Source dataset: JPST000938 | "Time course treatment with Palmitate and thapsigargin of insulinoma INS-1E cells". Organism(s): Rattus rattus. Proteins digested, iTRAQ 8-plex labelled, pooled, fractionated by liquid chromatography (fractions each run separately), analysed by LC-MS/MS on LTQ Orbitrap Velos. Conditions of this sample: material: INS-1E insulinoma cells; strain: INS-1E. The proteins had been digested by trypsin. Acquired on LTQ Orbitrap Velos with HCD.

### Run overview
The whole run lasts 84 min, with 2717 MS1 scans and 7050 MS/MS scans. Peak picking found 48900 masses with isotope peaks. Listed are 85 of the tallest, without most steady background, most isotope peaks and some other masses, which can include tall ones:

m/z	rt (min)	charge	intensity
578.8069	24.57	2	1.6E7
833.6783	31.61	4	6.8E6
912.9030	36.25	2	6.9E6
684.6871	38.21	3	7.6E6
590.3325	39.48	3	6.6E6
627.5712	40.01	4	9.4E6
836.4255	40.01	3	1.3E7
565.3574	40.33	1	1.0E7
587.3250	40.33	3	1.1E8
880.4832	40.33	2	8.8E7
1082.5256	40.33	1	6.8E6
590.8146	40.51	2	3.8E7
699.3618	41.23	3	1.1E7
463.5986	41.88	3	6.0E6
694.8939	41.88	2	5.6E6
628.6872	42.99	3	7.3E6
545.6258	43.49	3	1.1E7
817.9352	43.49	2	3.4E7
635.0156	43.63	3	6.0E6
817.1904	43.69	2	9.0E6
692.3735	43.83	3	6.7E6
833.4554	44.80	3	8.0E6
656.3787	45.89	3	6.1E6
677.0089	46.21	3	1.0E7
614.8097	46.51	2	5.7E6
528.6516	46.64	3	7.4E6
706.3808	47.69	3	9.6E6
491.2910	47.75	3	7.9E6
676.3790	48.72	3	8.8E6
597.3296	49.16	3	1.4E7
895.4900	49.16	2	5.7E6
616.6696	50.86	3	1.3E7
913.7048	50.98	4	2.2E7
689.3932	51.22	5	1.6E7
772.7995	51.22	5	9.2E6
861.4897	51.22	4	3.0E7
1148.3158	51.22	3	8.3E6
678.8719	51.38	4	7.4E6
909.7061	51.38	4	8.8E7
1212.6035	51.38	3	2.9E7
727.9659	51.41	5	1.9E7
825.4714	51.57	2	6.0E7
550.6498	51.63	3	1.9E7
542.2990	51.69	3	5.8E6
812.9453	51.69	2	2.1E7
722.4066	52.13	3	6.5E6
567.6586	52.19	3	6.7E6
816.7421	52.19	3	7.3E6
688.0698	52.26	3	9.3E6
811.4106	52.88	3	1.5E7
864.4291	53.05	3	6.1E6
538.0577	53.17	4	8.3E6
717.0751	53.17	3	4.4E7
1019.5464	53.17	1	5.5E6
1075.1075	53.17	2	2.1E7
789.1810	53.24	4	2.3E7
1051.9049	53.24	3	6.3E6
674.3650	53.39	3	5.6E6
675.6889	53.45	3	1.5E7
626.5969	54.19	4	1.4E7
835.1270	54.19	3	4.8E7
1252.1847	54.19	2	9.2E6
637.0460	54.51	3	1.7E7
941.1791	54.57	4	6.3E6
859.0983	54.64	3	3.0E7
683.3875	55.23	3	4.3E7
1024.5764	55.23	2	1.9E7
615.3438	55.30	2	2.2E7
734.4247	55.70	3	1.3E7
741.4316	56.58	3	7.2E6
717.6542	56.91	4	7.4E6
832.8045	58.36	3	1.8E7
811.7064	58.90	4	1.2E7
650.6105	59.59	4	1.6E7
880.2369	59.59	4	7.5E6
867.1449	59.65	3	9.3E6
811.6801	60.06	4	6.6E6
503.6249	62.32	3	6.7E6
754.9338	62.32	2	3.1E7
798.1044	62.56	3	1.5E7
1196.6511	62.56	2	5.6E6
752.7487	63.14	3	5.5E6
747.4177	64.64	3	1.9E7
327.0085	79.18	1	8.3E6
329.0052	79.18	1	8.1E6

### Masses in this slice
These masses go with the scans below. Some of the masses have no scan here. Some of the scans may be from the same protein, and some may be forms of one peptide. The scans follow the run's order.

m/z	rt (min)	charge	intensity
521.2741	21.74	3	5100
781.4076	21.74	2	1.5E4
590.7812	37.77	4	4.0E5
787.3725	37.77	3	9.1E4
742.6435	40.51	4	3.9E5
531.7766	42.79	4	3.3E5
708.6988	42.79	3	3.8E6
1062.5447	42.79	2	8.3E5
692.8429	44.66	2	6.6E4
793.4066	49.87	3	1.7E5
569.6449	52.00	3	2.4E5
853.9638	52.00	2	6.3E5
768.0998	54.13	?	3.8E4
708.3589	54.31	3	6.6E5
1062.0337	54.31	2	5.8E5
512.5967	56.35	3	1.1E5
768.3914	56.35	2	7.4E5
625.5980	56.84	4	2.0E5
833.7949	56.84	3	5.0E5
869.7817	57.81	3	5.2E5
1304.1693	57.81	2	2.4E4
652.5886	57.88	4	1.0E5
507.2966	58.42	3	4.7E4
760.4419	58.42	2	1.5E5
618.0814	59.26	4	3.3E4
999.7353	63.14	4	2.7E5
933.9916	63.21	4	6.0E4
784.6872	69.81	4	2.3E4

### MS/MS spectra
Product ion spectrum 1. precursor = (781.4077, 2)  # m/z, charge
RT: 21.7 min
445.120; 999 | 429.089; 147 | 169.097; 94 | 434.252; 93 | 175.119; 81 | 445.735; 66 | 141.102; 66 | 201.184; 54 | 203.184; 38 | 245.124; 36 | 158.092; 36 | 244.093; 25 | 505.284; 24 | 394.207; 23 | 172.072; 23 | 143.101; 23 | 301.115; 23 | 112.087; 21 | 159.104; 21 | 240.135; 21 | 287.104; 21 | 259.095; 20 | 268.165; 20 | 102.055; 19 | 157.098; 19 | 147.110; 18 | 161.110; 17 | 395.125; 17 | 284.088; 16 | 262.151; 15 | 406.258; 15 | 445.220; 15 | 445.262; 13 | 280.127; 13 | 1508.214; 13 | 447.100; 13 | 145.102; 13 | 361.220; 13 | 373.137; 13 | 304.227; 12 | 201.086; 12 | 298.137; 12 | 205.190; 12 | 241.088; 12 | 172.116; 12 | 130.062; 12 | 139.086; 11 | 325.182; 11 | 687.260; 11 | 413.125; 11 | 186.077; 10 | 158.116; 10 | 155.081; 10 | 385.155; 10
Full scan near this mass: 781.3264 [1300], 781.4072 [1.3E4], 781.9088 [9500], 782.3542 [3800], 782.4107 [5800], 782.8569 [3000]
Best hit: [iTRAQ8plex]-EAPAVGNEEVSR
P(correct): 90%
Peak identities:
445.120; 999 <?> | 429.089; 147 <?> | 169.097; 94 <?> | 434.252; 93 <b1> | 175.119; 81 <y1> | 445.735; 66 <?> | 141.102; 66 <?> | 201.184; 54 <?> | 203.184; 38 <?> | 245.124; 36 <y2-NH3> | 158.092; 36 <y1-NH3> | 244.093; 25 <?> | 505.284; 24 <b2> | 394.207; 23 <?> | 172.072; 23 <?> | 143.101; 23 <?> | 301.115; 23 <?> | 112.087; 21 <Imm-R-NH3> | 159.104; 21 <?> | 240.135; 21 <?> | 287.104; 21 <?> | 259.095; 20 <?> | 268.165; 20 <?> | 102.055; 19 <Imm-E> | 157.098; 19 <?> | 147.110; 18 <?> | 161.110; 17 <?> | 395.125; 17 <?> | 284.088; 16 <?> | 262.151; 15 <y2> | 406.258; 15 <a1> | 445.220; 15 <y8^2+> | 445.262; 13 <?> | 280.127; 13 <?> | 1508.214; 13 <?> | 447.100; 13 <?> | 145.102; 13 <?> | 361.220; 13 <y3> | 373.137; 13 <?> | 304.227; 12 <?> | 201.086; 12 <?> | 298.137; 12 <?> | 205.190; 12 <?> | 241.088; 12 <?> | 172.116; 12 <?> | 130.062; 12 <?> | 139.086; 11 <?> | 325.182; 11 <?> | 687.260; 11 <?> | 413.125; 11 <?> | 186.077; 10 <?> | 158.116; 10 <?> | 155.081; 10 <?> | 385.155; 10 <?>

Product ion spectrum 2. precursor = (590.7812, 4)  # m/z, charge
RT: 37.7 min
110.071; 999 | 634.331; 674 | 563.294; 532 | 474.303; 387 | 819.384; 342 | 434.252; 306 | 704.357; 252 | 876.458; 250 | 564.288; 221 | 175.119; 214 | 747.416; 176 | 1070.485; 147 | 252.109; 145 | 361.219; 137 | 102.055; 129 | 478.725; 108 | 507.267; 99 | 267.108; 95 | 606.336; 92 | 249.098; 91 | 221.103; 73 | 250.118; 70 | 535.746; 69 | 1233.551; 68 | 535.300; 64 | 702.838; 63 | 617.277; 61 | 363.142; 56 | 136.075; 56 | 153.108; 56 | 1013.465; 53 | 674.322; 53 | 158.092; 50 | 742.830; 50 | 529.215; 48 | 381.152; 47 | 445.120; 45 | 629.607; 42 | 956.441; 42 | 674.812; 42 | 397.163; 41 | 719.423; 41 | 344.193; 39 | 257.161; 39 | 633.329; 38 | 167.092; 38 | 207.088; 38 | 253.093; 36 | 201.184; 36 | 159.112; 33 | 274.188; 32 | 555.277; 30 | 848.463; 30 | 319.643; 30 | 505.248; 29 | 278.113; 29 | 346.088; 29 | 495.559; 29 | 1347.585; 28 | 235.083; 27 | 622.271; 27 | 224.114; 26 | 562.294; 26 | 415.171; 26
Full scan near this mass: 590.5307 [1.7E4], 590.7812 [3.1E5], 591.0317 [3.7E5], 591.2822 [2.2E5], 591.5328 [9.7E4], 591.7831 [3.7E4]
Best hit: [iTRAQ8plex]-EEAIEHNYGGHDDDLSVR
P(correct): 99%
Peak identities:
110.071; 999 <Imm-H> | 634.331; 674 <b3> | 563.294; 532 <b2> | 474.303; 387 <y4> | 819.384; 342 <y7> | 434.252; 306 <b1> | 704.357; 252 <y6> | 876.458; 250 <b5> | 564.288; 221 <b7^2+> | 175.119; 214 <y1> | 747.416; 176 <b4> | 1070.485; 147 <y10> | 252.109; 145 <HN internal> | 361.219; 137 <y3> | 102.055; 129 <Imm-E> | 478.725; 108 <y8^2+> | 507.267; 99 <b6^2+> | 267.108; 95 <EH internal> | 606.336; 92 <a3> | 249.098; 91 <EH-H2O internal> | 221.103; 73 <?> | 250.118; 70 <NY-CO internal> | 535.746; 69 <y10^2+> | 1233.551; 68 <y11> | 535.300; 64 <a2> | 702.838; 63 <b10^2+> | 617.277; 61 <y11^2+> | 363.142; 56 <EHN-H2O internal> | 136.075; 56 <Imm-Y> | 153.108; 56 <?> | 1013.465; 53 <y9> | 674.322; 53 <b9^2+> | 158.092; 50 <y1-NH3> | 742.830; 50 <y13^2+> | 529.215; 48 <?> | 381.152; 47 <EHN internal> | 445.120; 45 <?> | 629.607; 42 <b14^3+> | 956.441; 42 <y8> | 674.812; 42 <?> | 397.163; 41 <?> | 719.423; 41 <a4> | 344.193; 39 <y3-NH3> | 257.161; 39 <y2-NH3> | 633.329; 38 <?> | 167.092; 38 <?> | 207.088; 38 <?> | 253.093; 36 <HD internal> | 201.184; 36 <?> | 159.112; 33 <?> | 274.188; 32 <y2> | 555.277; 30 <b7-H2O^2+> | 848.463; 30 <a5> | 319.643; 30 <?> | 505.248; 29 <?> | 278.113; 29 <NY internal> | 346.088; 29 <DDD internal> | 495.559; 29 <y13^3+> | 1347.585; 28 <y12> | 235.083; 27 <?> | 622.271; 27 <?> | 224.114; 26 <HN-CO internal> | 562.294; 26 <?> | 415.171; 26 <HNY internal>

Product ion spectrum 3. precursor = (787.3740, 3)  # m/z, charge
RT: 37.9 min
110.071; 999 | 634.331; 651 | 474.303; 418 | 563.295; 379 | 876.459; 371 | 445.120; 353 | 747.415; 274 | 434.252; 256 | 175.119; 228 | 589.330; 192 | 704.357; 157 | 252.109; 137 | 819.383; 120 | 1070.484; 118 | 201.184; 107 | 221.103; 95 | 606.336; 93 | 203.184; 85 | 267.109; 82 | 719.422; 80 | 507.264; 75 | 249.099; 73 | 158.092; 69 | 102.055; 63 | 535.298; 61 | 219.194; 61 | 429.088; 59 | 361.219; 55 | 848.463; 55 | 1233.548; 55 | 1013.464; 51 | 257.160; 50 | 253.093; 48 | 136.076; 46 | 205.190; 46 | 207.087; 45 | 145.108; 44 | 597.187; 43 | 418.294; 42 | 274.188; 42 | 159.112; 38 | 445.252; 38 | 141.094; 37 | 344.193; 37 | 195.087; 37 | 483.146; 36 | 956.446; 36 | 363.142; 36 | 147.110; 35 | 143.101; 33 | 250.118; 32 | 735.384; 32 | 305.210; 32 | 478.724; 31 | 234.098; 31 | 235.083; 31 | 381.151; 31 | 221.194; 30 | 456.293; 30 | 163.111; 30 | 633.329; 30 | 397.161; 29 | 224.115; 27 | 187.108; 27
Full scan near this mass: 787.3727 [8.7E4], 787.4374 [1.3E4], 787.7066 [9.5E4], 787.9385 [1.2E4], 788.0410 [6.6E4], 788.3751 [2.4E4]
The same neutral mass as scan 2, in a different charge state and at about the same time. The peaks in common include scan 2's y4, y6, y7, y8, y8^2+, y9, y10 and y11.
Best hit: [iTRAQ8plex]-EEAIEHNYGGHDDDLSVR
P(correct): 99%
Peak identities:
110.071; 999 <Imm-H> | 634.331; 651 <b3> | 474.303; 418 <y4> | 563.295; 379 <b2> | 876.459; 371 <b5> | 445.120; 353 <?> | 747.415; 274 <b4> | 434.252; 256 <b1> | 175.119; 228 <y1> | 589.330; 192 <y5> | 704.357; 157 <y6> | 252.109; 137 <HN internal> | 819.383; 120 <y7> | 1070.484; 118 <y10> | 201.184; 107 <?> | 221.103; 95 <?> | 606.336; 93 <a3> | 203.184; 85 <?> | 267.109; 82 <EH internal> | 719.422; 80 <a4> | 507.264; 75 <b6^2+> | 249.099; 73 <EH-H2O internal> | 158.092; 69 <y1-NH3> | 102.055; 63 <Imm-E> | 535.298; 61 <a2> | 219.194; 61 <?> | 429.088; 59 <?> | 361.219; 55 <y3> | 848.463; 55 <a5> | 1233.548; 55 <y11> | 1013.464; 51 <y9> | 257.160; 50 <y2-NH3> | 253.093; 48 <HD internal> | 136.076; 46 <Imm-Y> | 205.190; 46 <?> | 207.087; 45 <?> | 145.108; 44 <?> | 597.187; 43 <?> | 418.294; 42 <?> | 274.188; 42 <y2> | 159.112; 38 <SV-CO internal> | 445.252; 38 <?> | 141.094; 37 <?> | 344.193; 37 <y3-NH3> | 195.087; 37 <GH internal> | 483.146; 36 <HDDD internal> | 956.446; 36 <y8> | 363.142; 36 <EHN-H2O internal> | 147.110; 35 <?> | 143.101; 33 <?> | 250.118; 32 <?> | 735.384; 32 <?> | 305.210; 32 <cleaved tag> | 478.724; 31 <y8^2+> | 234.098; 31 <?> | 235.083; 31 <?> | 381.151; 31 <EHN internal> | 221.194; 30 <?> | 456.293; 30 <y4-H2O> | 163.111; 30 <?> | 633.329; 30 <?> | 397.161; 29 <?> | 224.115; 27 <HN-CO internal> | 187.108; 27 <SV internal>

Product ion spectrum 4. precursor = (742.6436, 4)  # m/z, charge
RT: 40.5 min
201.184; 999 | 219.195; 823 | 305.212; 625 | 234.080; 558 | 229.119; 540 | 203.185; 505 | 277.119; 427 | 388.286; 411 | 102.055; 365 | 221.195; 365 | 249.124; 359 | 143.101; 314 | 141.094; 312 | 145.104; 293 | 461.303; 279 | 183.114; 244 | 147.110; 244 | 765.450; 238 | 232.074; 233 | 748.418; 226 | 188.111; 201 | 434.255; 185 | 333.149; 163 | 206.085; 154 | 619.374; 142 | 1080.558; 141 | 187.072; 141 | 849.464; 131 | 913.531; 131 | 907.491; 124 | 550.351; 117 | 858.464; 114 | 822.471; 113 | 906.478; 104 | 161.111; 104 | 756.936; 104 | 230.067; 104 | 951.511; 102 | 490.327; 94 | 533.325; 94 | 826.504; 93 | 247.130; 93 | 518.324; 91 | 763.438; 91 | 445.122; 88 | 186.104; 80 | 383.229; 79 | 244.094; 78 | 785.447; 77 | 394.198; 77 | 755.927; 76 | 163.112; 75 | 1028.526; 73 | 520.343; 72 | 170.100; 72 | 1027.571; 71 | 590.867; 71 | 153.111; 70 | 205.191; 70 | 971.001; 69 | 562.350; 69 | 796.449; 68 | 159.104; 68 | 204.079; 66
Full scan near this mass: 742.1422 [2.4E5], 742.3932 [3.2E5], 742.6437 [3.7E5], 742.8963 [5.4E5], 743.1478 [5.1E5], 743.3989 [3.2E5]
Best hit: none found

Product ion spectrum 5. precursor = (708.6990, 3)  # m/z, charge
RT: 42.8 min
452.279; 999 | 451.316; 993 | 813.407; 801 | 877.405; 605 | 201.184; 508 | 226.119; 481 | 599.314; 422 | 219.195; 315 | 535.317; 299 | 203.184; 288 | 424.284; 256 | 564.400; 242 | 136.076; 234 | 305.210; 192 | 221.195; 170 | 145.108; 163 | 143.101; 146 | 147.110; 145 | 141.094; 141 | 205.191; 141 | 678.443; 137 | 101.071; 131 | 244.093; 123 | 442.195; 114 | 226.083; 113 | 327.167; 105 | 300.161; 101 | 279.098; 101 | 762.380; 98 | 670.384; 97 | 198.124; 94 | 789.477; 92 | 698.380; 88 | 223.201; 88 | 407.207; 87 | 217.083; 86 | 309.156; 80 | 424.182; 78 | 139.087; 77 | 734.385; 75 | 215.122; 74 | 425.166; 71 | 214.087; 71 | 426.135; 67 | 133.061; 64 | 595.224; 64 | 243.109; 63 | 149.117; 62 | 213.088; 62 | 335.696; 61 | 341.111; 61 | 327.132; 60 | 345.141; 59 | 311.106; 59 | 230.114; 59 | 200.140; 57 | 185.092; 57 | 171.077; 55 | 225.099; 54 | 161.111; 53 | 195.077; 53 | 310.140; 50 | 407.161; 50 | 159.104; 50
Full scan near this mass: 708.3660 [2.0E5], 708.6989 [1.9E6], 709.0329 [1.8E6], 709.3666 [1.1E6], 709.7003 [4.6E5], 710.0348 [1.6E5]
Best hit: [iTRAQ8plex]-FM[Oxidation]YDPQTDQNIK[iTRAQ8plex]
P(correct): 99%
Peak identities:
452.279; 999 <b1> | 451.316; 993 <y1> | 813.407; 801 <b4-CH4SO> | 877.405; 605 <b4> | 201.184; 508 <?> | 226.119; 481 <?> | 599.314; 422 <b2> | 219.195; 315 <?> | 535.317; 299 <b2-CH4SO> | 203.184; 288 <?> | 424.284; 256 <a1> | 564.400; 242 <y2> | 136.076; 234 <Imm-Y> | 305.210; 192 <cleaved tag> | 221.195; 170 <?> | 145.108; 163 <?> | 143.101; 146 <?> | 147.110; 145 <?> | 141.094; 141 <?> | 205.191; 141 <?> | 678.443; 137 <y3> | 101.071; 131 <Imm-Q> | 244.093; 123 <?> | 442.195; 114 <DPQT internal> | 226.083; 113 <?> | 327.167; 105 <PQT internal> | 300.161; 101 <?> | 279.098; 101 <?> | 762.380; 98 <b3> | 670.384; 97 <?> | 198.124; 94 <?> | 789.477; 92 <y4-NH3> | 698.380; 88 <b3-CH4SO> | 223.201; 88 <?> | 407.207; 87 <?> | 217.083; 86 <?> | 309.156; 80 <PQT-H2O internal> | 424.182; 78 <?> | 139.087; 77 <?> | 734.385; 75 <a3> | 215.122; 74 <?> | 425.166; 71 <?> | 214.087; 71 <?> | 426.135; 67 <M[Oxidation]YD internal> | 133.061; 64 <?> | 595.224; 64 <?> | 243.109; 63 <?> | 149.117; 62 <?> | 213.088; 62 <?> | 335.696; 61 <?> | 341.111; 61 <?> | 327.132; 60 <QTD-H2O internal> | 345.141; 59 <QTD internal> | 311.106; 59 <?> | 230.114; 59 <?> | 200.140; 57 <?> | 185.092; 57 <?> | 171.077; 55 <?> | 225.099; 54 <?> | 161.111; 53 <?> | 195.077; 53 <?> | 310.140; 50 <?> | 407.161; 50 <?> | 159.104; 50 <?>

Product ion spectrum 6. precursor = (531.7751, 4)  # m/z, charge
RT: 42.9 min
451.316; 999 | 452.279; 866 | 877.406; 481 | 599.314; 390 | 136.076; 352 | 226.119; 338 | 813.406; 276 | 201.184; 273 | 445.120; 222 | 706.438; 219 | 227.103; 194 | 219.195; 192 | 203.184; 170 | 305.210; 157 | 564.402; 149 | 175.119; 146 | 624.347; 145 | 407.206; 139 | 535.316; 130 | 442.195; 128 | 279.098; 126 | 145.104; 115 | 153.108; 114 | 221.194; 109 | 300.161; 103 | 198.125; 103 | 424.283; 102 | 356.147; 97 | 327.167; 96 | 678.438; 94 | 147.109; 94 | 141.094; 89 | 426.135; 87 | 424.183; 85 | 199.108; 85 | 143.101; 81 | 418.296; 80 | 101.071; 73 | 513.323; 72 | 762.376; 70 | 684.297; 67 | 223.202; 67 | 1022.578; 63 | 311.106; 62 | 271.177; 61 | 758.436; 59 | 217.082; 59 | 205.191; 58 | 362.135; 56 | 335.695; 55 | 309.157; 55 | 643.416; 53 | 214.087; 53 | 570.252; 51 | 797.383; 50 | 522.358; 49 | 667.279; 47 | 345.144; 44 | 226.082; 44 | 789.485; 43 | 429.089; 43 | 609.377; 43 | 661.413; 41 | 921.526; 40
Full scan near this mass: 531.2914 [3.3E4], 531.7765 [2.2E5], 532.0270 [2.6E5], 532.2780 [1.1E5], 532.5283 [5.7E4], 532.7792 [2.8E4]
The same neutral mass as scan 5, at another charge and at about the same time. The peaks in common include scan 5's b1, b2, b3, b4, y1, y2 and y3.
Best hit: [iTRAQ8plex]-FM[Oxidation]YDPQTDQNIK[iTRAQ8plex]
P(correct): 99%
Peak identities:
451.316; 999 <y1> | 452.279; 866 <b1> | 877.406; 481 <b4> | 599.314; 390 <b2> | 136.076; 352 <Imm-Y> | 226.119; 338 <PQ internal> | 813.406; 276 <b4-CH4SO> | 201.184; 273 <?> | 445.120; 222 <?> | 706.438; 219 <?> | 227.103; 194 <?> | 219.195; 192 <?> | 203.184; 170 <?> | 305.210; 157 <cleaved tag> | 564.402; 149 <y2> | 175.119; 146 <?> | 624.347; 145 <y8^2+> | 407.206; 139 <?> | 535.316; 130 <b2-CH4SO> | 442.195; 128 <DPQT internal> | 279.098; 126 <YD internal> | 145.104; 115 <?> | 153.108; 114 <?> | 221.194; 109 <?> | 300.161; 103 <?> | 198.125; 103 <PQ-CO internal> | 424.283; 102 <a1> | 356.147; 97 <?> | 327.167; 96 <PQT internal> | 678.438; 94 <y3> | 147.109; 94 <?> | 141.094; 89 <?> | 426.135; 87 <M[Oxidation]YD internal> | 424.183; 85 <?> | 199.108; 85 <?> | 143.101; 81 <?> | 418.296; 80 <?> | 101.071; 73 <Imm-Q> | 513.323; 72 <?> | 762.376; 70 <b3> | 684.297; 67 <PQTDQN internal> | 223.202; 67 <?> | 1022.578; 63 <y6> | 311.106; 62 <M[Oxidation]Y internal> | 271.177; 61 <?> | 758.436; 59 <?> | 217.082; 59 <TD internal> | 205.191; 58 <?> | 362.135; 56 <?> | 335.695; 55 <?> | 309.157; 55 <PQT-H2O internal> | 643.416; 53 <?> | 214.087; 53 <?> | 570.252; 51 <PQTDQ internal> | 797.383; 50 <?> | 522.358; 49 <?> | 667.279; 47 <?> | 345.144; 44 <QTD internal> | 226.082; 44 <?> | 789.485; 43 <?> | 429.089; 43 <?> | 609.377; 43 <?> | 661.413; 41 <y3-NH3> | 921.526; 40 <y5>

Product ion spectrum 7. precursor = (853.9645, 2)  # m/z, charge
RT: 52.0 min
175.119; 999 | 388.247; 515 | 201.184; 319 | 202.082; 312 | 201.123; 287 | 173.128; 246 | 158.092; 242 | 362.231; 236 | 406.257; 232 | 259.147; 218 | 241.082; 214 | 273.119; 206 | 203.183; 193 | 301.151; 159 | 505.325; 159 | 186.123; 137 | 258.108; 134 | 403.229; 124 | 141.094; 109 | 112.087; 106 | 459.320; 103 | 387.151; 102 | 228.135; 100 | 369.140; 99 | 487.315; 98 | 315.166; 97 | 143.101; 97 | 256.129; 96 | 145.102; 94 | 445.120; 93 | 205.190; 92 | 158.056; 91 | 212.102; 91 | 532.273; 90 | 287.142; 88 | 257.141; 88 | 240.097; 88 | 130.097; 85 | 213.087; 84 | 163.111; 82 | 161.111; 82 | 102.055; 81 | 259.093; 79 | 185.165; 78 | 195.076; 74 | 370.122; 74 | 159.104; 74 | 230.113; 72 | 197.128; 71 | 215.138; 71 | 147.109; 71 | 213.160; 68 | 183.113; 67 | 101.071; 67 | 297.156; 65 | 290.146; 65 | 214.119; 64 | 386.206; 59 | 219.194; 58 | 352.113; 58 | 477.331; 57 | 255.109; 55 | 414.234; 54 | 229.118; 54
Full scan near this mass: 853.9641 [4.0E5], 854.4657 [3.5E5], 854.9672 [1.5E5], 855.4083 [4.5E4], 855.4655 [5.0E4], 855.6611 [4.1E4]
Best hit: [iTRAQ8plex]-TVLSNVQEELDR
P(correct): 99%
Peak identities:
175.119; 999 <y1> | 388.247; 515 <?> | 201.184; 319 <?> | 202.082; 312 <?> | 201.123; 287 <?> | 173.128; 246 <?> | 158.092; 242 <y1-NH3> | 362.231; 236 <?> | 406.257; 232 <b1> | 259.147; 218 <?> | 241.082; 214 <?> | 273.119; 206 <y2-NH3> | 203.183; 193 <?> | 301.151; 159 <SNV internal> | 505.325; 159 <b2> | 186.123; 137 <?> | 258.108; 134 <?> | 403.229; 124 <y3> | 141.094; 109 <?> | 112.087; 106 <Imm-R-NH3> | 459.320; 103 <?> | 387.151; 102 <QEE internal> | 228.135; 100 <?> | 369.140; 99 <QEE-H2O internal> | 487.315; 98 <b2-H2O> | 315.166; 97 <LSN internal> | 143.101; 97 <?> | 256.129; 96 <?> | 145.102; 94 <?> | 445.120; 93 <?> | 205.190; 92 <?> | 158.056; 91 <?> | 212.102; 91 <?> | 532.273; 90 <y4> | 287.142; 88 <?> | 257.141; 88 <?> | 240.097; 88 <?> | 130.097; 85 <?> | 213.087; 84 <?> | 163.111; 82 <?> | 161.111; 82 <?> | 102.055; 81 <Imm-E> | 259.093; 79 <?> | 185.165; 78 <?> | 195.076; 74 <?> | 370.122; 74 <?> | 159.104; 74 <?> | 230.113; 72 <?> | 197.128; 71 <?> | 215.138; 71 <?> | 147.109; 71 <?> | 213.160; 68 <?> | 183.113; 67 <?> | 101.071; 67 <Imm-Q> | 297.156; 65 <LSN-H2O internal> | 290.146; 65 <y2> | 214.119; 64 <?> | 386.206; 59 <y3-NH3> | 219.194; 58 <?> | 352.113; 58 <?> | 477.331; 57 <a2> | 255.109; 55 <?> | 414.234; 54 <VLSN internal> | 229.118; 54 <?>

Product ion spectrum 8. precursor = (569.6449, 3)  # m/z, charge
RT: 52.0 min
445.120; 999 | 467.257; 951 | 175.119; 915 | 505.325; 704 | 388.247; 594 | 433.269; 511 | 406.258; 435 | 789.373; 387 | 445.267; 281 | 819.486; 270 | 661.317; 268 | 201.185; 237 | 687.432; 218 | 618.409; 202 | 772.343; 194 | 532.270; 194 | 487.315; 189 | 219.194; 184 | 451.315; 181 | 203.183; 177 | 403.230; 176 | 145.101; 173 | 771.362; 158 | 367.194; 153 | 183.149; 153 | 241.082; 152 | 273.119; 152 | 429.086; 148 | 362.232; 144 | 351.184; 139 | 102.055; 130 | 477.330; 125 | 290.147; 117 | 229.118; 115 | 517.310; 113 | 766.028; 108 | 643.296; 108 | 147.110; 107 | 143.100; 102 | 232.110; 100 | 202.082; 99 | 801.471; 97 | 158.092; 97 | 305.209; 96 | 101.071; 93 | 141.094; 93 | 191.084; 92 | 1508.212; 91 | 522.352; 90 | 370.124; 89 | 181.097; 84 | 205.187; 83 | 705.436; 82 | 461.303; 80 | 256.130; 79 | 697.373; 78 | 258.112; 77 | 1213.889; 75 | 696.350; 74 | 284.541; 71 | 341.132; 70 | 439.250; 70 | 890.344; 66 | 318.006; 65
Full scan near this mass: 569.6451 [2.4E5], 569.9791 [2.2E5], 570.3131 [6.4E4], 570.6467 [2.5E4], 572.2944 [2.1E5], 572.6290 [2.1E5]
The same neutral mass as scan 7, at another charge and at about the same time. Recurring here: scan 7's b1, b2, y1, y2, y3 and y4.
Best hit: [iTRAQ8plex]-TVLSNVQEELDR
P(correct): 99%
Peak identities:
445.120; 999 <?> | 467.257; 951 <?> | 175.119; 915 <y1> | 505.325; 704 <b2> | 388.247; 594 <?> | 433.269; 511 <?> | 406.258; 435 <b1> | 789.373; 387 <y6> | 445.267; 281 <?> | 819.486; 270 <b5> | 661.317; 268 <y5> | 201.185; 237 <?> | 687.432; 218 <b4-H2O> | 618.409; 202 <b3> | 772.343; 194 <y6-NH3> | 532.270; 194 <y4> | 487.315; 189 <b2-H2O> | 219.194; 184 <?> | 451.315; 181 <?> | 203.183; 177 <?> | 403.230; 176 <y3> | 145.101; 173 <?> | 771.362; 158 <y6-H2O> | 367.194; 153 <?> | 183.149; 153 <?> | 241.082; 152 <?> | 273.119; 152 <y2-NH3> | 429.086; 148 <?> | 362.232; 144 <?> | 351.184; 139 <?> | 102.055; 130 <Imm-E> | 477.330; 125 <a2> | 290.147; 117 <y2> | 229.118; 115 <?> | 517.310; 113 <?> | 766.028; 108 <?> | 643.296; 108 <y5-H2O> | 147.110; 107 <?> | 143.100; 102 <?> | 232.110; 100 <?> | 202.082; 99 <?> | 801.471; 97 <b5-H2O> | 158.092; 97 <y1-NH3> | 305.209; 96 <cleaved tag> | 101.071; 93 <Imm-Q> | 141.094; 93 <?> | 191.084; 92 <?> | 1508.212; 91 <?> | 522.352; 90 <?> | 370.124; 89 <?> | 181.097; 84 <?> | 205.187; 83 <?> | 705.436; 82 <b4> | 461.303; 80 <?> | 256.130; 79 <?> | 697.373; 78 <?> | 258.112; 77 <?> | 1213.889; 75 <?> | 696.350; 74 <?> | 284.541; 71 <?> | 341.132; 70 <?> | 439.250; 70 <?> | 890.344; 66 <?> | 318.006; 65 <?>

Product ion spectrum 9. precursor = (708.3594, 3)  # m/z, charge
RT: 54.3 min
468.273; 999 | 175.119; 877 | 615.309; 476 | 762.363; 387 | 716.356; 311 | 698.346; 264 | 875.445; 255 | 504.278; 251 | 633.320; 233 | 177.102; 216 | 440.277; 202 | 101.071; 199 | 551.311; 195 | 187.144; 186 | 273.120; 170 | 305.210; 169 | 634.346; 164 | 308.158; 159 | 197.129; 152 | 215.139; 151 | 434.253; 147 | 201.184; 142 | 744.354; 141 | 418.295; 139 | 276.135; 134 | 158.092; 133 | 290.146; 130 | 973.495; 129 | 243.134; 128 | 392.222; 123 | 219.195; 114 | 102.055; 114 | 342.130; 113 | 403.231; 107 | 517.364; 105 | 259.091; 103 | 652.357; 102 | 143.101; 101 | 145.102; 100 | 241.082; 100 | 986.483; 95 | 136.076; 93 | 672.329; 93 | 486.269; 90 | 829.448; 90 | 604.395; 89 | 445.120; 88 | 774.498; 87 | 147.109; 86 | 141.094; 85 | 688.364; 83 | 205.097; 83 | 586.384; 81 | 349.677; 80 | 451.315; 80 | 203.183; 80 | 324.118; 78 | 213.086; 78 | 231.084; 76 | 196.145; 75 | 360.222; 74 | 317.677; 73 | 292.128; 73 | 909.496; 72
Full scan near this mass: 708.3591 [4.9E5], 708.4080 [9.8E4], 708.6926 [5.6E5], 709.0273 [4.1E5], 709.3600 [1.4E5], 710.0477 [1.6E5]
Best hit: [iTRAQ8plex]-YM[Oxidation]TISGFQIEETIDR
P(correct): 99%
Peak identities:
468.273; 999 <b1> | 175.119; 877 <y1> | 615.309; 476 <b2> | 762.363; 387 <y6> | 716.356; 311 <b3> | 698.346; 264 <b3-H2O> | 875.445; 255 <y7> | 504.278; 251 <y4> | 633.320; 233 <y5> | 177.102; 216 <GF-CO internal> | 440.277; 202 <a1> | 101.071; 199 <Imm-Q> | 551.311; 195 <b2-CH4SO> | 187.144; 186 <TI-CO internal> | 273.120; 170 <y2-NH3> | 305.210; 169 <cleaved tag> | 634.346; 164 <?> | 308.158; 159 <y5-H2O^2+> | 197.129; 152 <TI-H2O internal> | 215.139; 151 <TI internal> | 434.253; 147 <?> | 201.184; 142 <?> | 744.354; 141 <y6-H2O> | 418.295; 139 <?> | 276.135; 134 <FQ internal> | 158.092; 133 <y1-NH3> | 290.146; 130 <y2> | 973.495; 129 <b6> | 243.134; 128 <IE internal> | 392.222; 123 <?> | 219.195; 114 <?> | 102.055; 114 <Imm-E> | 342.130; 113 <?> | 403.231; 107 <y3> | 517.364; 105 <?> | 259.091; 103 <EE internal> | 652.357; 102 <b3-CH4SO> | 143.101; 101 <?> | 145.102; 100 <?> | 241.082; 100 <EE-H2O internal> | 986.483; 95 <y8-NH3> | 136.076; 93 <Imm-Y> | 672.329; 93 <?> | 486.269; 90 <y4-H2O> | 829.448; 90 <b4> | 604.395; 89 <?> | 445.120; 88 <?> | 774.498; 87 <?> | 147.109; 86 <?> | 141.094; 85 <?> | 688.364; 83 <a3> | 205.097; 83 <GF internal> | 586.384; 81 <?> | 349.677; 80 <?> | 451.315; 80 <?> | 203.183; 80 <?> | 324.118; 78 <?> | 213.086; 78 <?> | 231.084; 76 <?> | 196.145; 75 <?> | 360.222; 74 <?> | 317.677; 73 <?> | 292.128; 73 <SGF internal> | 909.496; 72 <b6-CH4SO>

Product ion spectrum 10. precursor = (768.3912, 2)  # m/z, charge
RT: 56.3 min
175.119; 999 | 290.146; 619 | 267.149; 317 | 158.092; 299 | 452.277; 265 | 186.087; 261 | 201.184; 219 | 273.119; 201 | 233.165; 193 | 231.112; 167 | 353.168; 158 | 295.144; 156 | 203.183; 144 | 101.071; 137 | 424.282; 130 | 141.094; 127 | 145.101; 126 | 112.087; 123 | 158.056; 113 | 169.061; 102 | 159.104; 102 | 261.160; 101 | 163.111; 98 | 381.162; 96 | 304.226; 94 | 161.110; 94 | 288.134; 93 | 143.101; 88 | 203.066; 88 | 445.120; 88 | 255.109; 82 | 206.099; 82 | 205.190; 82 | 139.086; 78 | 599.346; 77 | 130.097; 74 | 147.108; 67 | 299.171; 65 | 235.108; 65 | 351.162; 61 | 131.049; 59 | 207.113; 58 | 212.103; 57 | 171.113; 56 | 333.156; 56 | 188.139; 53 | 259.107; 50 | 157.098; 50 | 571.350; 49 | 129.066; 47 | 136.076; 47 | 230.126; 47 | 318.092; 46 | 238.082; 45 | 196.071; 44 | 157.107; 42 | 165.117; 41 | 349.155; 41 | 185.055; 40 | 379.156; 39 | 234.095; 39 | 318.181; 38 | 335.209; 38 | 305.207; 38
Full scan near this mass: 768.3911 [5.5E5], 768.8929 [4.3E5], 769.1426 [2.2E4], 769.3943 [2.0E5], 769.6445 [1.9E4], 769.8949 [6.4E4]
Best hit: [iTRAQ8plex]-FFLGQFSDDR
P(correct): 90%
Peak identities:
175.119; 999 <y1> | 290.146; 619 <y2> | 267.149; 317 <?> | 158.092; 299 <y1-NH3> | 452.277; 265 <b1> | 186.087; 261 <?> | 201.184; 219 <?> | 273.119; 201 <y2-NH3> | 233.165; 193 <?> | 231.112; 167 <?> | 353.168; 158 <?> | 295.144; 156 <?> | 203.183; 144 <?> | 101.071; 137 <Imm-Q> | 424.282; 130 <a1> | 141.094; 127 <?> | 145.101; 126 <?> | 112.087; 123 <Imm-R-NH3> | 158.056; 113 <?> | 169.061; 102 <?> | 159.104; 102 <?> | 261.160; 101 <?> | 163.111; 98 <?> | 381.162; 96 <?> | 304.226; 94 <?> | 161.110; 94 <?> | 288.134; 93 <?> | 143.101; 88 <?> | 203.066; 88 <?> | 445.120; 88 <?> | 255.109; 82 <?> | 206.099; 82 <?> | 205.190; 82 <?> | 139.086; 78 <?> | 599.346; 77 <b2> | 130.097; 74 <?> | 147.108; 67 <?> | 299.171; 65 <LGQ internal> | 235.108; 65 <?> | 351.162; 61 <?> | 131.049; 59 <?> | 207.113; 58 <?> | 212.103; 57 <?> | 171.113; 56 <?> | 333.156; 56 <GQF internal> | 188.139; 53 <?> | 259.107; 50 <?> | 157.098; 50 <?> | 571.350; 49 <a2> | 129.066; 47 <?> | 136.076; 47 <?> | 230.126; 47 <?> | 318.092; 46 <SDD internal> | 238.082; 45 <?> | 196.071; 44 <?> | 157.107; 42 <y1-H2O> | 165.117; 41 <?> | 349.155; 41 <?> | 185.055; 40 <?> | 379.156; 39 <?> | 234.095; 39 <?> | 318.181; 38 <FLG internal> | 335.209; 38 <?> | 305.207; 38 <?>

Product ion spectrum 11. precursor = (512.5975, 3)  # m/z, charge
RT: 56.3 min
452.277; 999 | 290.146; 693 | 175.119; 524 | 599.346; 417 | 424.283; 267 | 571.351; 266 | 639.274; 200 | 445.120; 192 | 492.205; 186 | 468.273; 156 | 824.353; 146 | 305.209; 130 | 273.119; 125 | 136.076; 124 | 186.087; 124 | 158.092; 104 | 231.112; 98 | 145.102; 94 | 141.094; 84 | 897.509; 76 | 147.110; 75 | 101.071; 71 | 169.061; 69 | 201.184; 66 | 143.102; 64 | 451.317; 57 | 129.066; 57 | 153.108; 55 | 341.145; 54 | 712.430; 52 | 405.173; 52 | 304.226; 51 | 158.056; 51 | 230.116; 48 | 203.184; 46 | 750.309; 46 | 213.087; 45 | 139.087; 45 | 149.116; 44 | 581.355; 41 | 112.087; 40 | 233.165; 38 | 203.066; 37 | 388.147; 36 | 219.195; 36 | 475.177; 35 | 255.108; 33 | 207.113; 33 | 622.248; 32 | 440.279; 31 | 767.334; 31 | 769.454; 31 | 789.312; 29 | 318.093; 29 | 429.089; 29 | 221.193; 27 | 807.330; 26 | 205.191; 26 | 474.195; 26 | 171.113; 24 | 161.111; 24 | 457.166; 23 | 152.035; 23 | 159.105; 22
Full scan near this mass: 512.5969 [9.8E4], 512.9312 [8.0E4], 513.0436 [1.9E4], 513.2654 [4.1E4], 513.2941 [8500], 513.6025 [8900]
Same neutral mass as scan 10, in a different charge state and at about the same time. Recurring here: scan 10's b1, b2, y1 and y2.
Best hit: [iTRAQ8plex]-FFLGQFSDDR
P(correct): 99%
Peak identities:
452.277; 999 <b1> | 290.146; 693 <y2> | 175.119; 524 <y1> | 599.346; 417 <b2> | 424.283; 267 <a1> | 571.351; 266 <a2> | 639.274; 200 <y5> | 445.120; 192 <?> | 492.205; 186 <y4> | 468.273; 156 <?> | 824.353; 146 <y7> | 305.209; 130 <cleaved tag> | 273.119; 125 <y2-NH3> | 136.076; 124 <?> | 186.087; 124 <GQ internal> | 158.092; 104 <y1-NH3> | 231.112; 98 <?> | 145.102; 94 <?> | 141.094; 84 <?> | 897.509; 76 <b5> | 147.110; 75 <?> | 101.071; 71 <Imm-Q> | 169.061; 69 <?> | 201.184; 66 <?> | 143.102; 64 <?> | 451.317; 57 <?> | 129.066; 57 <?> | 153.108; 55 <?> | 341.145; 54 <?> | 712.430; 52 <b3> | 405.173; 52 <y3> | 304.226; 51 <?> | 158.056; 51 <?> | 230.116; 48 <?> | 203.184; 46 <?> | 750.309; 46 <y6-NH3> | 213.087; 45 <?> | 139.087; 45 <?> | 149.116; 44 <?> | 581.355; 41 <?> | 112.087; 40 <Imm-R-NH3> | 233.165; 38 <?> | 203.066; 37 <SD internal> | 388.147; 36 <y3-NH3> | 219.195; 36 <?> | 475.177; 35 <y4-NH3> | 255.108; 33 <?> | 207.113; 33 <?> | 622.248; 32 <y5-NH3> | 440.279; 31 <?> | 767.334; 31 <y6> | 769.454; 31 <b4> | 789.312; 29 <?> | 318.093; 29 <SDD internal> | 429.089; 29 <?> | 221.193; 27 <?> | 807.330; 26 <y7-NH3> | 205.191; 26 <?> | 474.195; 26 <y4-H2O> | 171.113; 24 <LG internal> | 161.111; 24 <?> | 457.166; 23 <?> | 152.035; 23 <?> | 159.105; 22 <?>

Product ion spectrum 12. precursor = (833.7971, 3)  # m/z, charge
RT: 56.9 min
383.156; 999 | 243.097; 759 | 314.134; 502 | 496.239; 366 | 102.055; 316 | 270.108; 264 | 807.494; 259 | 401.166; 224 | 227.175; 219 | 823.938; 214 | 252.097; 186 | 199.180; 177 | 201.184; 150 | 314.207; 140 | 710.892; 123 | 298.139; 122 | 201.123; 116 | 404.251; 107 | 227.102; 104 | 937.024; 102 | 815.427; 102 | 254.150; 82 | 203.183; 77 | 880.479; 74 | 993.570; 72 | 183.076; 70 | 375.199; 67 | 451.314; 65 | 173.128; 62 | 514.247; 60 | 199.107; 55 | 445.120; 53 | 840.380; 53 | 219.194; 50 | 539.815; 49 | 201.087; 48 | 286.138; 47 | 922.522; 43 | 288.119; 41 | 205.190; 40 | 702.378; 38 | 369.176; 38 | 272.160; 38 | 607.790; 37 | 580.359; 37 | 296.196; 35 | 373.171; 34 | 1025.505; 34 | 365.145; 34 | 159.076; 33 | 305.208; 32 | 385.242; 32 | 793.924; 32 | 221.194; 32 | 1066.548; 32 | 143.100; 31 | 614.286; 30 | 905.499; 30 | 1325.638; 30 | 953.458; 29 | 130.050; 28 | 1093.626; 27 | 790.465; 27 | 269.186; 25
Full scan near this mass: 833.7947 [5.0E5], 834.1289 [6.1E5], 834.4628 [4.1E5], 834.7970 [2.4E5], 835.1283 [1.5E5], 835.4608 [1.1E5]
Best hit: [Acetyl]-AEASLLLLPEAAAERDAREK[iTRAQ8plex]
P(correct): 99%
Peak identities:
383.156; 999 <b4-H2O> | 243.097; 759 <b2> | 314.134; 502 <b3> | 496.239; 366 <b5-H2O> | 102.055; 316 <Imm-E> | 270.108; 264 <EAS-H2O internal> | 807.494; 259 <y4> | 401.166; 224 <b4> | 227.175; 219 <LL internal> | 823.938; 214 <y12^2+> | 252.097; 186 <?> | 199.180; 177 <LL-CO internal> | 201.184; 150 <?> | 314.207; 140 <SLL internal> | 710.892; 123 <y10^2+> | 298.139; 122 <PEA internal> | 201.123; 116 <SL internal> | 404.251; 107 <y4^2+> | 227.102; 104 <PE internal> | 937.024; 102 <y14^2+> | 815.427; 102 <y12-NH3^2+> | 254.150; 82 <ASL-H2O internal> | 203.183; 77 <?> | 880.479; 74 <y13^2+> | 993.570; 72 <y15^2+> | 183.076; 70 <EA-H2O internal> | 375.199; 67 <?> | 451.314; 65 <y1> | 173.128; 62 <SL-CO internal> | 514.247; 60 <b5> | 199.107; 55 <PE-CO internal> | 445.120; 53 <?> | 840.380; 53 <?> | 219.194; 50 <?> | 539.815; 49 <y6^2+> | 201.087; 48 <EA internal> | 286.138; 47 <a3> | 922.522; 43 <y5> | 288.119; 41 <EAS internal> | 205.190; 40 <?> | 702.378; 38 <y10-NH3^2+> | 369.176; 38 <PEAA internal> | 272.160; 38 <ASL internal> | 607.790; 37 <?> | 580.359; 37 <y2> | 296.196; 35 <SLL-H2O internal> | 373.171; 34 <a4> | 1025.505; 34 <?> | 365.145; 34 <?> | 159.076; 33 <AS internal> | 305.208; 32 <cleaved tag> | 385.242; 32 <ASLL internal> | 793.924; 32 <?> | 221.194; 32 <?> | 1066.548; 32 <?> | 143.100; 31 <?> | 614.286; 30 <?> | 905.499; 30 <y5-NH3> | 1325.638; 30 <?> | 953.458; 29 <?> | 130.050; 28 <?> | 1093.626; 27 <y17^2+> | 790.465; 27 <y4-NH3> | 269.186; 25 <?>

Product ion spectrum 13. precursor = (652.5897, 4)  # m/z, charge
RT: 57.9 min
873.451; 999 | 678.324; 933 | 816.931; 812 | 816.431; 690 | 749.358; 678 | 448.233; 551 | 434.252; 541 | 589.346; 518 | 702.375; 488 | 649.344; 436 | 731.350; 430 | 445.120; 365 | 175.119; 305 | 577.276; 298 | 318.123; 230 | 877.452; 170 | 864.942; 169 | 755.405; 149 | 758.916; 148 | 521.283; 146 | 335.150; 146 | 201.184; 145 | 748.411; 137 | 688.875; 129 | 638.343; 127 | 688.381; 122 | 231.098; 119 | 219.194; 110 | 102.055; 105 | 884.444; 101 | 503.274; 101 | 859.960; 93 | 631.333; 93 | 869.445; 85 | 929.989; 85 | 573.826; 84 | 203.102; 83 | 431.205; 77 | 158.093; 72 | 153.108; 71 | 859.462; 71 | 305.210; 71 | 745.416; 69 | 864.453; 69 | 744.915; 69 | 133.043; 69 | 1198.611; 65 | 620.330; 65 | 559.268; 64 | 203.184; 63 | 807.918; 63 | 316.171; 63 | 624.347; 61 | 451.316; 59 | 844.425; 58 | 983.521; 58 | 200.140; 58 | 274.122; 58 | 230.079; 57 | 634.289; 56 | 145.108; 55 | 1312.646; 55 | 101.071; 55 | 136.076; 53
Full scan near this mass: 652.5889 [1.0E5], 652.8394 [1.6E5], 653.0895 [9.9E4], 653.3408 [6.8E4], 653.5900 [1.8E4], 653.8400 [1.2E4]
Best hit: [iTRAQ8plex]-ESQVELREQIDNLATELC[Carbamidomethyl]R
P(correct): 99%
Peak identities:
873.451; 999 <b12^2+> | 678.324; 933 <y5> | 816.931; 812 <b11^2+ 13C> | 816.431; 690 <b11^2+> | 749.358; 678 <y6> | 448.233; 551 <y3> | 434.252; 541 <b1> | 589.346; 518 <?> | 702.375; 488 <b9^2+> | 649.344; 436 <b3> | 731.350; 430 <y12^2+> | 445.120; 365 <?> | 175.119; 305 <y1> | 577.276; 298 <y4> | 318.123; 230 <y2-NH3> | 877.452; 170 <b5> | 864.942; 169 <b12-NH3^2+> | 755.405; 149 <?> | 758.916; 148 <b10^2+> | 521.283; 146 <b2> | 335.150; 146 <y2> | 201.184; 145 <?> | 748.411; 137 <b4> | 688.875; 129 <?> | 638.343; 127 <b8^2+> | 688.381; 122 <?> | 231.098; 119 <TE internal> | 219.194; 110 <?> | 102.055; 105 <Imm-E> | 884.444; 101 <?> | 503.274; 101 <b2-H2O> | 859.960; 93 <?> | 631.333; 93 <b3-H2O> | 869.445; 85 <?> | 929.989; 85 <b13^2+> | 573.826; 84 <b7^2+> | 203.102; 83 <TE-CO internal> | 431.205; 77 <y3-NH3> | 158.093; 72 <y1-NH3> | 153.108; 71 <?> | 859.462; 71 <?> | 305.210; 71 <cleaved tag> | 745.416; 69 <?> | 864.453; 69 <b12-H2O^2+> | 744.915; 69 <?> | 133.043; 69 <Imm-C(cam)> | 1198.611; 65 <?> | 620.330; 65 <?> | 559.268; 64 <y4-H2O> | 203.184; 63 <?> | 807.918; 63 <b11-NH3^2+> | 316.171; 63 <?> | 624.347; 61 <?> | 451.316; 59 <?> | 844.425; 58 <y7-H2O> | 983.521; 58 <?> | 200.140; 58 <?> | 274.122; 58 <LC[Carbamidomethyl] internal> | 230.079; 57 <DN internal> | 634.289; 56 <?> | 145.108; 55 <?> | 1312.646; 55 <?> | 101.071; 55 <Imm-Q> | 136.076; 53 <?>

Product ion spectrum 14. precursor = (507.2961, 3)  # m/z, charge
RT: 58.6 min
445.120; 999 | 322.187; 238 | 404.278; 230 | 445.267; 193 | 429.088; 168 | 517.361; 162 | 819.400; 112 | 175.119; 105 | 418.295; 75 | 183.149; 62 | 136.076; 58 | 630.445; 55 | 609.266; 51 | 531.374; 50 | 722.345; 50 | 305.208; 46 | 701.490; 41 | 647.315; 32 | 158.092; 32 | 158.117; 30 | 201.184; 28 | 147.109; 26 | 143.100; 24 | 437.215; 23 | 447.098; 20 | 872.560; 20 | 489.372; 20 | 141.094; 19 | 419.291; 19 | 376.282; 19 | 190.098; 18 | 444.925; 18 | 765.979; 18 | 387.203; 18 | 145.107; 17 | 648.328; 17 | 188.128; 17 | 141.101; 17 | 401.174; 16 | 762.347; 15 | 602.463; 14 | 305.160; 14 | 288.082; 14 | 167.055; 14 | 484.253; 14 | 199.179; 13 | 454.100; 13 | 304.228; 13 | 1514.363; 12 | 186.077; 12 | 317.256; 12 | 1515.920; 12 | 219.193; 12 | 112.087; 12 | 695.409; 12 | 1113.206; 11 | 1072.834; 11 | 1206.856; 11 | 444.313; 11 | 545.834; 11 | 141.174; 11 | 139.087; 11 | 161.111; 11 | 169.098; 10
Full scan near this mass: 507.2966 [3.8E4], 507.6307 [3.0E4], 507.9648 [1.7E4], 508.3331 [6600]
Best hit: [iTRAQ8plex]-VLLAPLGDDFR
P(correct): 99%
Peak identities:
445.120; 999 <?> | 322.187; 238 <y2> | 404.278; 230 <b1> | 445.267; 193 <?> | 429.088; 168 <?> | 517.361; 162 <b2> | 819.400; 112 <y7> | 175.119; 105 <y1> | 418.295; 75 <?> | 183.149; 62 <?> | 136.076; 58 <?> | 630.445; 55 <b3> | 609.266; 51 <y5> | 531.374; 50 <?> | 722.345; 50 <y6> | 305.208; 46 <cleaved tag> | 701.490; 41 <b4> | 647.315; 32 <?> | 158.092; 32 <y1-NH3> | 158.117; 30 <?> | 201.184; 28 <?> | 147.109; 26 <?> | 143.100; 24 <?> | 437.215; 23 <y3> | 447.098; 20 <?> | 872.560; 20 <?> | 489.372; 20 <a2> | 141.094; 19 <?> | 419.291; 19 <?> | 376.282; 19 <a1> | 190.098; 18 <?> | 444.925; 18 <?> | 765.979; 18 <?> | 387.203; 18 <?> | 145.107; 17 <?> | 648.328; 17 <?> | 188.128; 17 <?> | 141.101; 17 <?> | 401.174; 16 <LGDD internal> | 762.347; 15 <?> | 602.463; 14 <a3> | 305.160; 14 <y2-NH3> | 288.082; 14 <GDD internal> | 167.055; 14 <?> | 484.253; 14 <?> | 199.179; 13 <?> | 454.100; 13 <?> | 304.228; 13 <?> | 1514.363; 12 <?> | 186.077; 12 <?> | 317.256; 12 <?> | 1515.920; 12 <?> | 219.193; 12 <?> | 112.087; 12 <Imm-R-NH3> | 695.409; 12 <?> | 1113.206; 11 <?> | 1072.834; 11 <?> | 1206.856; 11 <?> | 444.313; 11 <?> | 545.834; 11 <?> | 141.174; 11 <?> | 139.087; 11 <?> | 161.111; 11 <?> | 169.098; 10 <?>

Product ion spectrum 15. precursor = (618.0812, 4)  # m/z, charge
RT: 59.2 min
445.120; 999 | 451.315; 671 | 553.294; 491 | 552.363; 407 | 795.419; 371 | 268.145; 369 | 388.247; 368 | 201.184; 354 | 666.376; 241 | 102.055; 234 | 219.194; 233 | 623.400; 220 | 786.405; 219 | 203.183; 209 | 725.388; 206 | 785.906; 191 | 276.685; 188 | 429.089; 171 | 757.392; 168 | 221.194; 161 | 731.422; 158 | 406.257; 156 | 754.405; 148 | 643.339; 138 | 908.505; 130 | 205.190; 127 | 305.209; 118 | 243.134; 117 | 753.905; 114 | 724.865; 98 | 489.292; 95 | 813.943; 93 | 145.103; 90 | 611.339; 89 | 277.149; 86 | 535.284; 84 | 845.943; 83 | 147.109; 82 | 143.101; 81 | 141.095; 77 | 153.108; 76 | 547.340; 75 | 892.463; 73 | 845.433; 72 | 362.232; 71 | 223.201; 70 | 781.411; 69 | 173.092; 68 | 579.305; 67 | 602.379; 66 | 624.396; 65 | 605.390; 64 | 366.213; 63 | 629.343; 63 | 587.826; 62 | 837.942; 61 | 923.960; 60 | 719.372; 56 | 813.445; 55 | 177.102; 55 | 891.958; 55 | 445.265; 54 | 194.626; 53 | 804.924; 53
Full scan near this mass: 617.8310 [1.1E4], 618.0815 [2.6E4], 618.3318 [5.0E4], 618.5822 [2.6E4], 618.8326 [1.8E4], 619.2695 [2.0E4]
Best hit: [iTRAQ8plex]-TM[Oxidation]LELLNQLDGFEATK[iTRAQ8plex] plus a sodium ion in place of a proton (+21.982 Da), site not determined
P(correct): 90%
Peak identities:
445.120; 999 <?> | 451.315; 671 <y1> | 553.294; 491 <b2> | 552.363; 407 <y2> | 795.419; 371 <b4> | 268.145; 369 <?> | 388.247; 368 <?> | 201.184; 354 <?> | 666.376; 241 <b3> | 102.055; 234 <Imm-E> | 219.194; 233 <?> | 623.400; 220 <y3> | 786.405; 219 <?> | 203.183; 209 <?> | 725.388; 206 <?> | 785.906; 191 <?> | 276.685; 188 <y2^2+> | 429.089; 171 <?> | 757.392; 168 <?> | 221.194; 161 <?> | 731.422; 158 <b4-CH4SO> | 406.257; 156 <b1> | 754.405; 148 <?> | 643.339; 138 <?> | 908.505; 130 <b5> | 205.190; 127 <?> | 305.209; 118 <cleaved tag> | 243.134; 117 <?> | 753.905; 114 <?> | 724.865; 98 <y10^2+> | 489.292; 95 <b2-CH4SO> | 813.943; 93 <?> | 145.103; 90 <?> | 611.339; 89 <?> | 277.149; 86 <?> | 535.284; 84 <b2-H2O> | 845.943; 83 <?> | 147.109; 82 <?> | 143.101; 81 <?> | 141.095; 77 <?> | 153.108; 76 <?> | 547.340; 75 <?> | 892.463; 73 <?> | 845.433; 72 <?> | 362.232; 71 <?> | 223.201; 70 <?> | 781.411; 69 <y11^2+> | 173.092; 68 <?> | 579.305; 67 <?> | 602.379; 66 <b3-CH4SO> | 624.396; 65 <y3 13C> | 605.390; 64 <y3-H2O> | 366.213; 63 <?> | 629.343; 63 <?> | 587.826; 62 <?> | 837.942; 61 <y12^2+> | 923.960; 60 <?> | 719.372; 56 <?> | 813.445; 55 <?> | 177.102; 55 <?> | 891.958; 55 <?> | 445.265; 54 <?> | 194.626; 53 <?> | 804.924; 53 <?>

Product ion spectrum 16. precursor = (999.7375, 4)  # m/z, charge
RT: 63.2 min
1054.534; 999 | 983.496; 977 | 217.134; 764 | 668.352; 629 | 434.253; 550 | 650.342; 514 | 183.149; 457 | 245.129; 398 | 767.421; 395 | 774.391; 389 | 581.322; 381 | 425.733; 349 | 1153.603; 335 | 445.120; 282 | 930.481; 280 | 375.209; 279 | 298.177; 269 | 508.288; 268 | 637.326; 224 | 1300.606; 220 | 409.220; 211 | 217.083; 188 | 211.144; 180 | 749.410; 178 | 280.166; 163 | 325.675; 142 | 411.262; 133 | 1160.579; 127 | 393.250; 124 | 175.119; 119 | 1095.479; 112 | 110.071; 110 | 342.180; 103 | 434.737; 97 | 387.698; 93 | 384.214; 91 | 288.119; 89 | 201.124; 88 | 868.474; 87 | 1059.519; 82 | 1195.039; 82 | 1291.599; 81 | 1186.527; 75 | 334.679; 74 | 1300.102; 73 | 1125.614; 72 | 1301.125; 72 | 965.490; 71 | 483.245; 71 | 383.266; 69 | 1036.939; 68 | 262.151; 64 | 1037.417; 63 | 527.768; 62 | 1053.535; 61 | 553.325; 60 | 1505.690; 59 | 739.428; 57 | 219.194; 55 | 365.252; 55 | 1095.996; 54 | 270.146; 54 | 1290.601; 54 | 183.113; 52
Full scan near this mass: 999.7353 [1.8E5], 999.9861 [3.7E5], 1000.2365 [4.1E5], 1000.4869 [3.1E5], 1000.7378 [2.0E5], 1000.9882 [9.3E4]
Best hit: [iTRAQ8plex]-EFSVTDAVPFPISLVW[Dioxidation]NHDSEETEGVHEVFSR
P(correct): 75%
Peak identities:
1054.534; 999 <b7> | 983.496; 977 <b6> | 217.134; 764 <?> | 668.352; 629 <b3> | 434.253; 550 <b1> | 650.342; 514 <b3-H2O> | 183.149; 457 <PI-CO internal> | 245.129; 398 <y2-NH3> | 767.421; 395 <b4> | 774.391; 389 <y6> | 581.322; 381 <b2> | 425.733; 349 <?> | 1153.603; 335 <b8> | 445.120; 282 <?> | 930.481; 280 <y8> | 375.209; 279 <?> | 298.177; 269 <PIS internal> | 508.288; 268 <y4> | 637.326; 224 <y5> | 1300.606; 220 <y22^2+ 13C> | 409.220; 211 <y3> | 217.083; 188 <TD internal> | 211.144; 180 <PI internal> | 749.410; 178 <b4-H2O> | 280.166; 163 <PIS-H2O internal> | 325.675; 142 <?> | 411.262; 133 <PISL internal> | 1160.579; 127 <y10> | 393.250; 124 <?> | 175.119; 119 <y1> | 1095.479; 112 <?> | 110.071; 110 <Imm-H> | 342.180; 103 <PFP internal> | 434.737; 97 <?> | 387.698; 93 <y6^2+> | 384.214; 91 <?> | 288.119; 89 <TDA internal> | 201.124; 88 <VT internal> | 868.474; 87 <b5> | 1059.519; 82 <y9> | 1195.039; 82 <y20^2+> | 1291.599; 81 <y22-NH3^2+> | 1186.527; 75 <y20-NH3^2+> | 334.679; 74 <?> | 1300.102; 73 <y22^2+> | 1125.614; 72 <a8> | 1301.125; 72 <y22^2+ 13C2> | 965.490; 71 <b6-H2O> | 483.245; 71 <?> | 383.266; 69 <?> | 1036.939; 68 <y17-NH3^2+> | 262.151; 64 <y2> | 1037.417; 63 <?> | 527.768; 62 <?> | 1053.535; 61 <?> | 553.325; 60 <a2> | 1505.690; 59 <y13> | 739.428; 57 <a4> | 219.194; 55 <?> | 365.252; 55 <?> | 1095.996; 54 <?> | 270.146; 54 <?> | 1290.601; 54 <?> | 183.113; 52 <VT-H2O internal>

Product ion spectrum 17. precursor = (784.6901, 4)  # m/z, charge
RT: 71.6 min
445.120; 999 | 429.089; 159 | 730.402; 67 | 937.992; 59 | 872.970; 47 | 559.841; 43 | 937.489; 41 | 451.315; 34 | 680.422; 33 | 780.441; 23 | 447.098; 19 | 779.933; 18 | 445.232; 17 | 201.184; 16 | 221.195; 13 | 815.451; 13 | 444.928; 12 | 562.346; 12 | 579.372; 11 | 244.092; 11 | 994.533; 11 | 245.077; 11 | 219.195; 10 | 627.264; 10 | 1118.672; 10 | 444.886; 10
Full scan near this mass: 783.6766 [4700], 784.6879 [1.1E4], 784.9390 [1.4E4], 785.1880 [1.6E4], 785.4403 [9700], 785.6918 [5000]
Best hit: [iTRAQ8plex]-AK[iTRAQ8plex]FYPEDVADELIQDITQK[iTRAQ8plex]
P(correct): 99%
Peak identities:
445.120; 999 <?> | 429.089; 159 <?> | 730.402; 67 <b7^2+> | 937.992; 59 <b11^2+ 13C> | 872.970; 47 <b10^2+> | 559.841; 43 <b4^2+> | 937.489; 41 <b11^2+> | 451.315; 34 <y1> | 680.422; 33 <y3> | 780.441; 23 <b8^2+ 13C> | 447.098; 19 <?> | 779.933; 18 <b8^2+> | 445.232; 17 <?> | 201.184; 16 <?> | 221.195; 13 <?> | 815.451; 13 <b9^2+> | 444.928; 12 <?> | 562.346; 12 <y2-NH3> | 579.372; 11 <y2> | 244.092; 11 <?> | 994.533; 11 <?> | 245.077; 11 <?> | 219.195; 10 <?> | 627.264; 10 <PEDVAD internal> | 1118.672; 10 <b4> | 444.886; 10 <?>

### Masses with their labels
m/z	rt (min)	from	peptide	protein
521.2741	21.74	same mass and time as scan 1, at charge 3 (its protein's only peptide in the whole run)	[iTRAQ8plex]-EAPAVGNEEVSR	Mideas (rests on one peptide)
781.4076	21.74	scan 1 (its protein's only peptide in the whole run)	[iTRAQ8plex]-EAPAVGNEEVSR	Mideas (rests on one peptide)
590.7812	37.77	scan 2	[iTRAQ8plex]-EEAIEHNYGGHDDDLSVR	Usp7
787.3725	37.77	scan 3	[iTRAQ8plex]-EEAIEHNYGGHDDDLSVR	Usp7
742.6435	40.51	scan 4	unknown	-
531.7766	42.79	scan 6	[iTRAQ8plex]-FM[Oxidation]YDPQTDQNIK[iTRAQ8plex]	Usp7
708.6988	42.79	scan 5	[iTRAQ8plex]-FM[Oxidation]YDPQTDQNIK[iTRAQ8plex]	Usp7
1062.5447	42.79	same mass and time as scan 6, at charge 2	[iTRAQ8plex]-FM[Oxidation]YDPQTDQNIK[iTRAQ8plex]	Usp7
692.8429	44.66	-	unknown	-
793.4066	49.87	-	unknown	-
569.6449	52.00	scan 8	[iTRAQ8plex]-TVLSNVQEELDR	Dync1li2
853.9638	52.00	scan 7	[iTRAQ8plex]-TVLSNVQEELDR	Dync1li2
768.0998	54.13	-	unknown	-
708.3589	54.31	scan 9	[iTRAQ8plex]-YM[Oxidation]TISGFQIEETIDR	Anxa5
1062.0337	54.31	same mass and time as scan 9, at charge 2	[iTRAQ8plex]-YM[Oxidation]TISGFQIEETIDR	Anxa5
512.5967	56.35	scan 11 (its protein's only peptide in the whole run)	[iTRAQ8plex]-FFLGQFSDDR	Msh6 (rests on one peptide)
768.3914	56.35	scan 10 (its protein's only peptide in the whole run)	[iTRAQ8plex]-FFLGQFSDDR	Msh6 (rests on one peptide)
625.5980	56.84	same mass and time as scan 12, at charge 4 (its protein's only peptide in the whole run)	[Acetyl]-AEASLLLLPEAAAERDAREK[iTRAQ8plex]	Cog3 (rests on one peptide)
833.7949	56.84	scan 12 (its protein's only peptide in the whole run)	[Acetyl]-AEASLLLLPEAAAERDAREK[iTRAQ8plex]	Cog3 (rests on one peptide)
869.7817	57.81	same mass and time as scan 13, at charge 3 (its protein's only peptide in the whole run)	[iTRAQ8plex]-ESQVELREQIDNLATELC[Carbamidomethyl]R	Snapin (rests on one peptide)
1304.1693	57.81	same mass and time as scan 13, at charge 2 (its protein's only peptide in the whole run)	[iTRAQ8plex]-ESQVELREQIDNLATELC[Carbamidomethyl]R	Snapin (rests on one peptide)
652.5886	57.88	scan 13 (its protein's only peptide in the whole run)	[iTRAQ8plex]-ESQVELREQIDNLATELC[Carbamidomethyl]R	Snapin (rests on one peptide)
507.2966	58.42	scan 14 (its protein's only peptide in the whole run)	[iTRAQ8plex]-VLLAPLGDDFR	Man2a1 (rests on one peptide)
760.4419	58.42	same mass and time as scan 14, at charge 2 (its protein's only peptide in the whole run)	[iTRAQ8plex]-VLLAPLGDDFR	Man2a1 (rests on one peptide)
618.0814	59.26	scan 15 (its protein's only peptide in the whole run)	[iTRAQ8plex]-TM[Oxidation]LELLNQLDGFEATK[iTRAQ8plex] with a sodium ion in place of a proton (+21.982 Da) (unlocalised)	Psmc5 (rests on one peptide)
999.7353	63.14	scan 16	[iTRAQ8plex]-EFSVTDAVPFPISLVW[Dioxidation]NHDSEETEGVHEVFSR (uncertain)	Hsph1, if the peptide is right
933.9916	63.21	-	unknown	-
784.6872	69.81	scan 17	[iTRAQ8plex]-AK[iTRAQ8plex]FYPEDVADELIQDITQK[iTRAQ8plex]	Ezr

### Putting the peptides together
- Scans 2, 3, 5 and 6: 2 peptides of Ubiquitin carboxyl-terminal hydrolase 7 (Usp7, Q4VSI4, Rattus norvegicus). These scans cover residues 410-421 and 492-509 of its 1103 residues.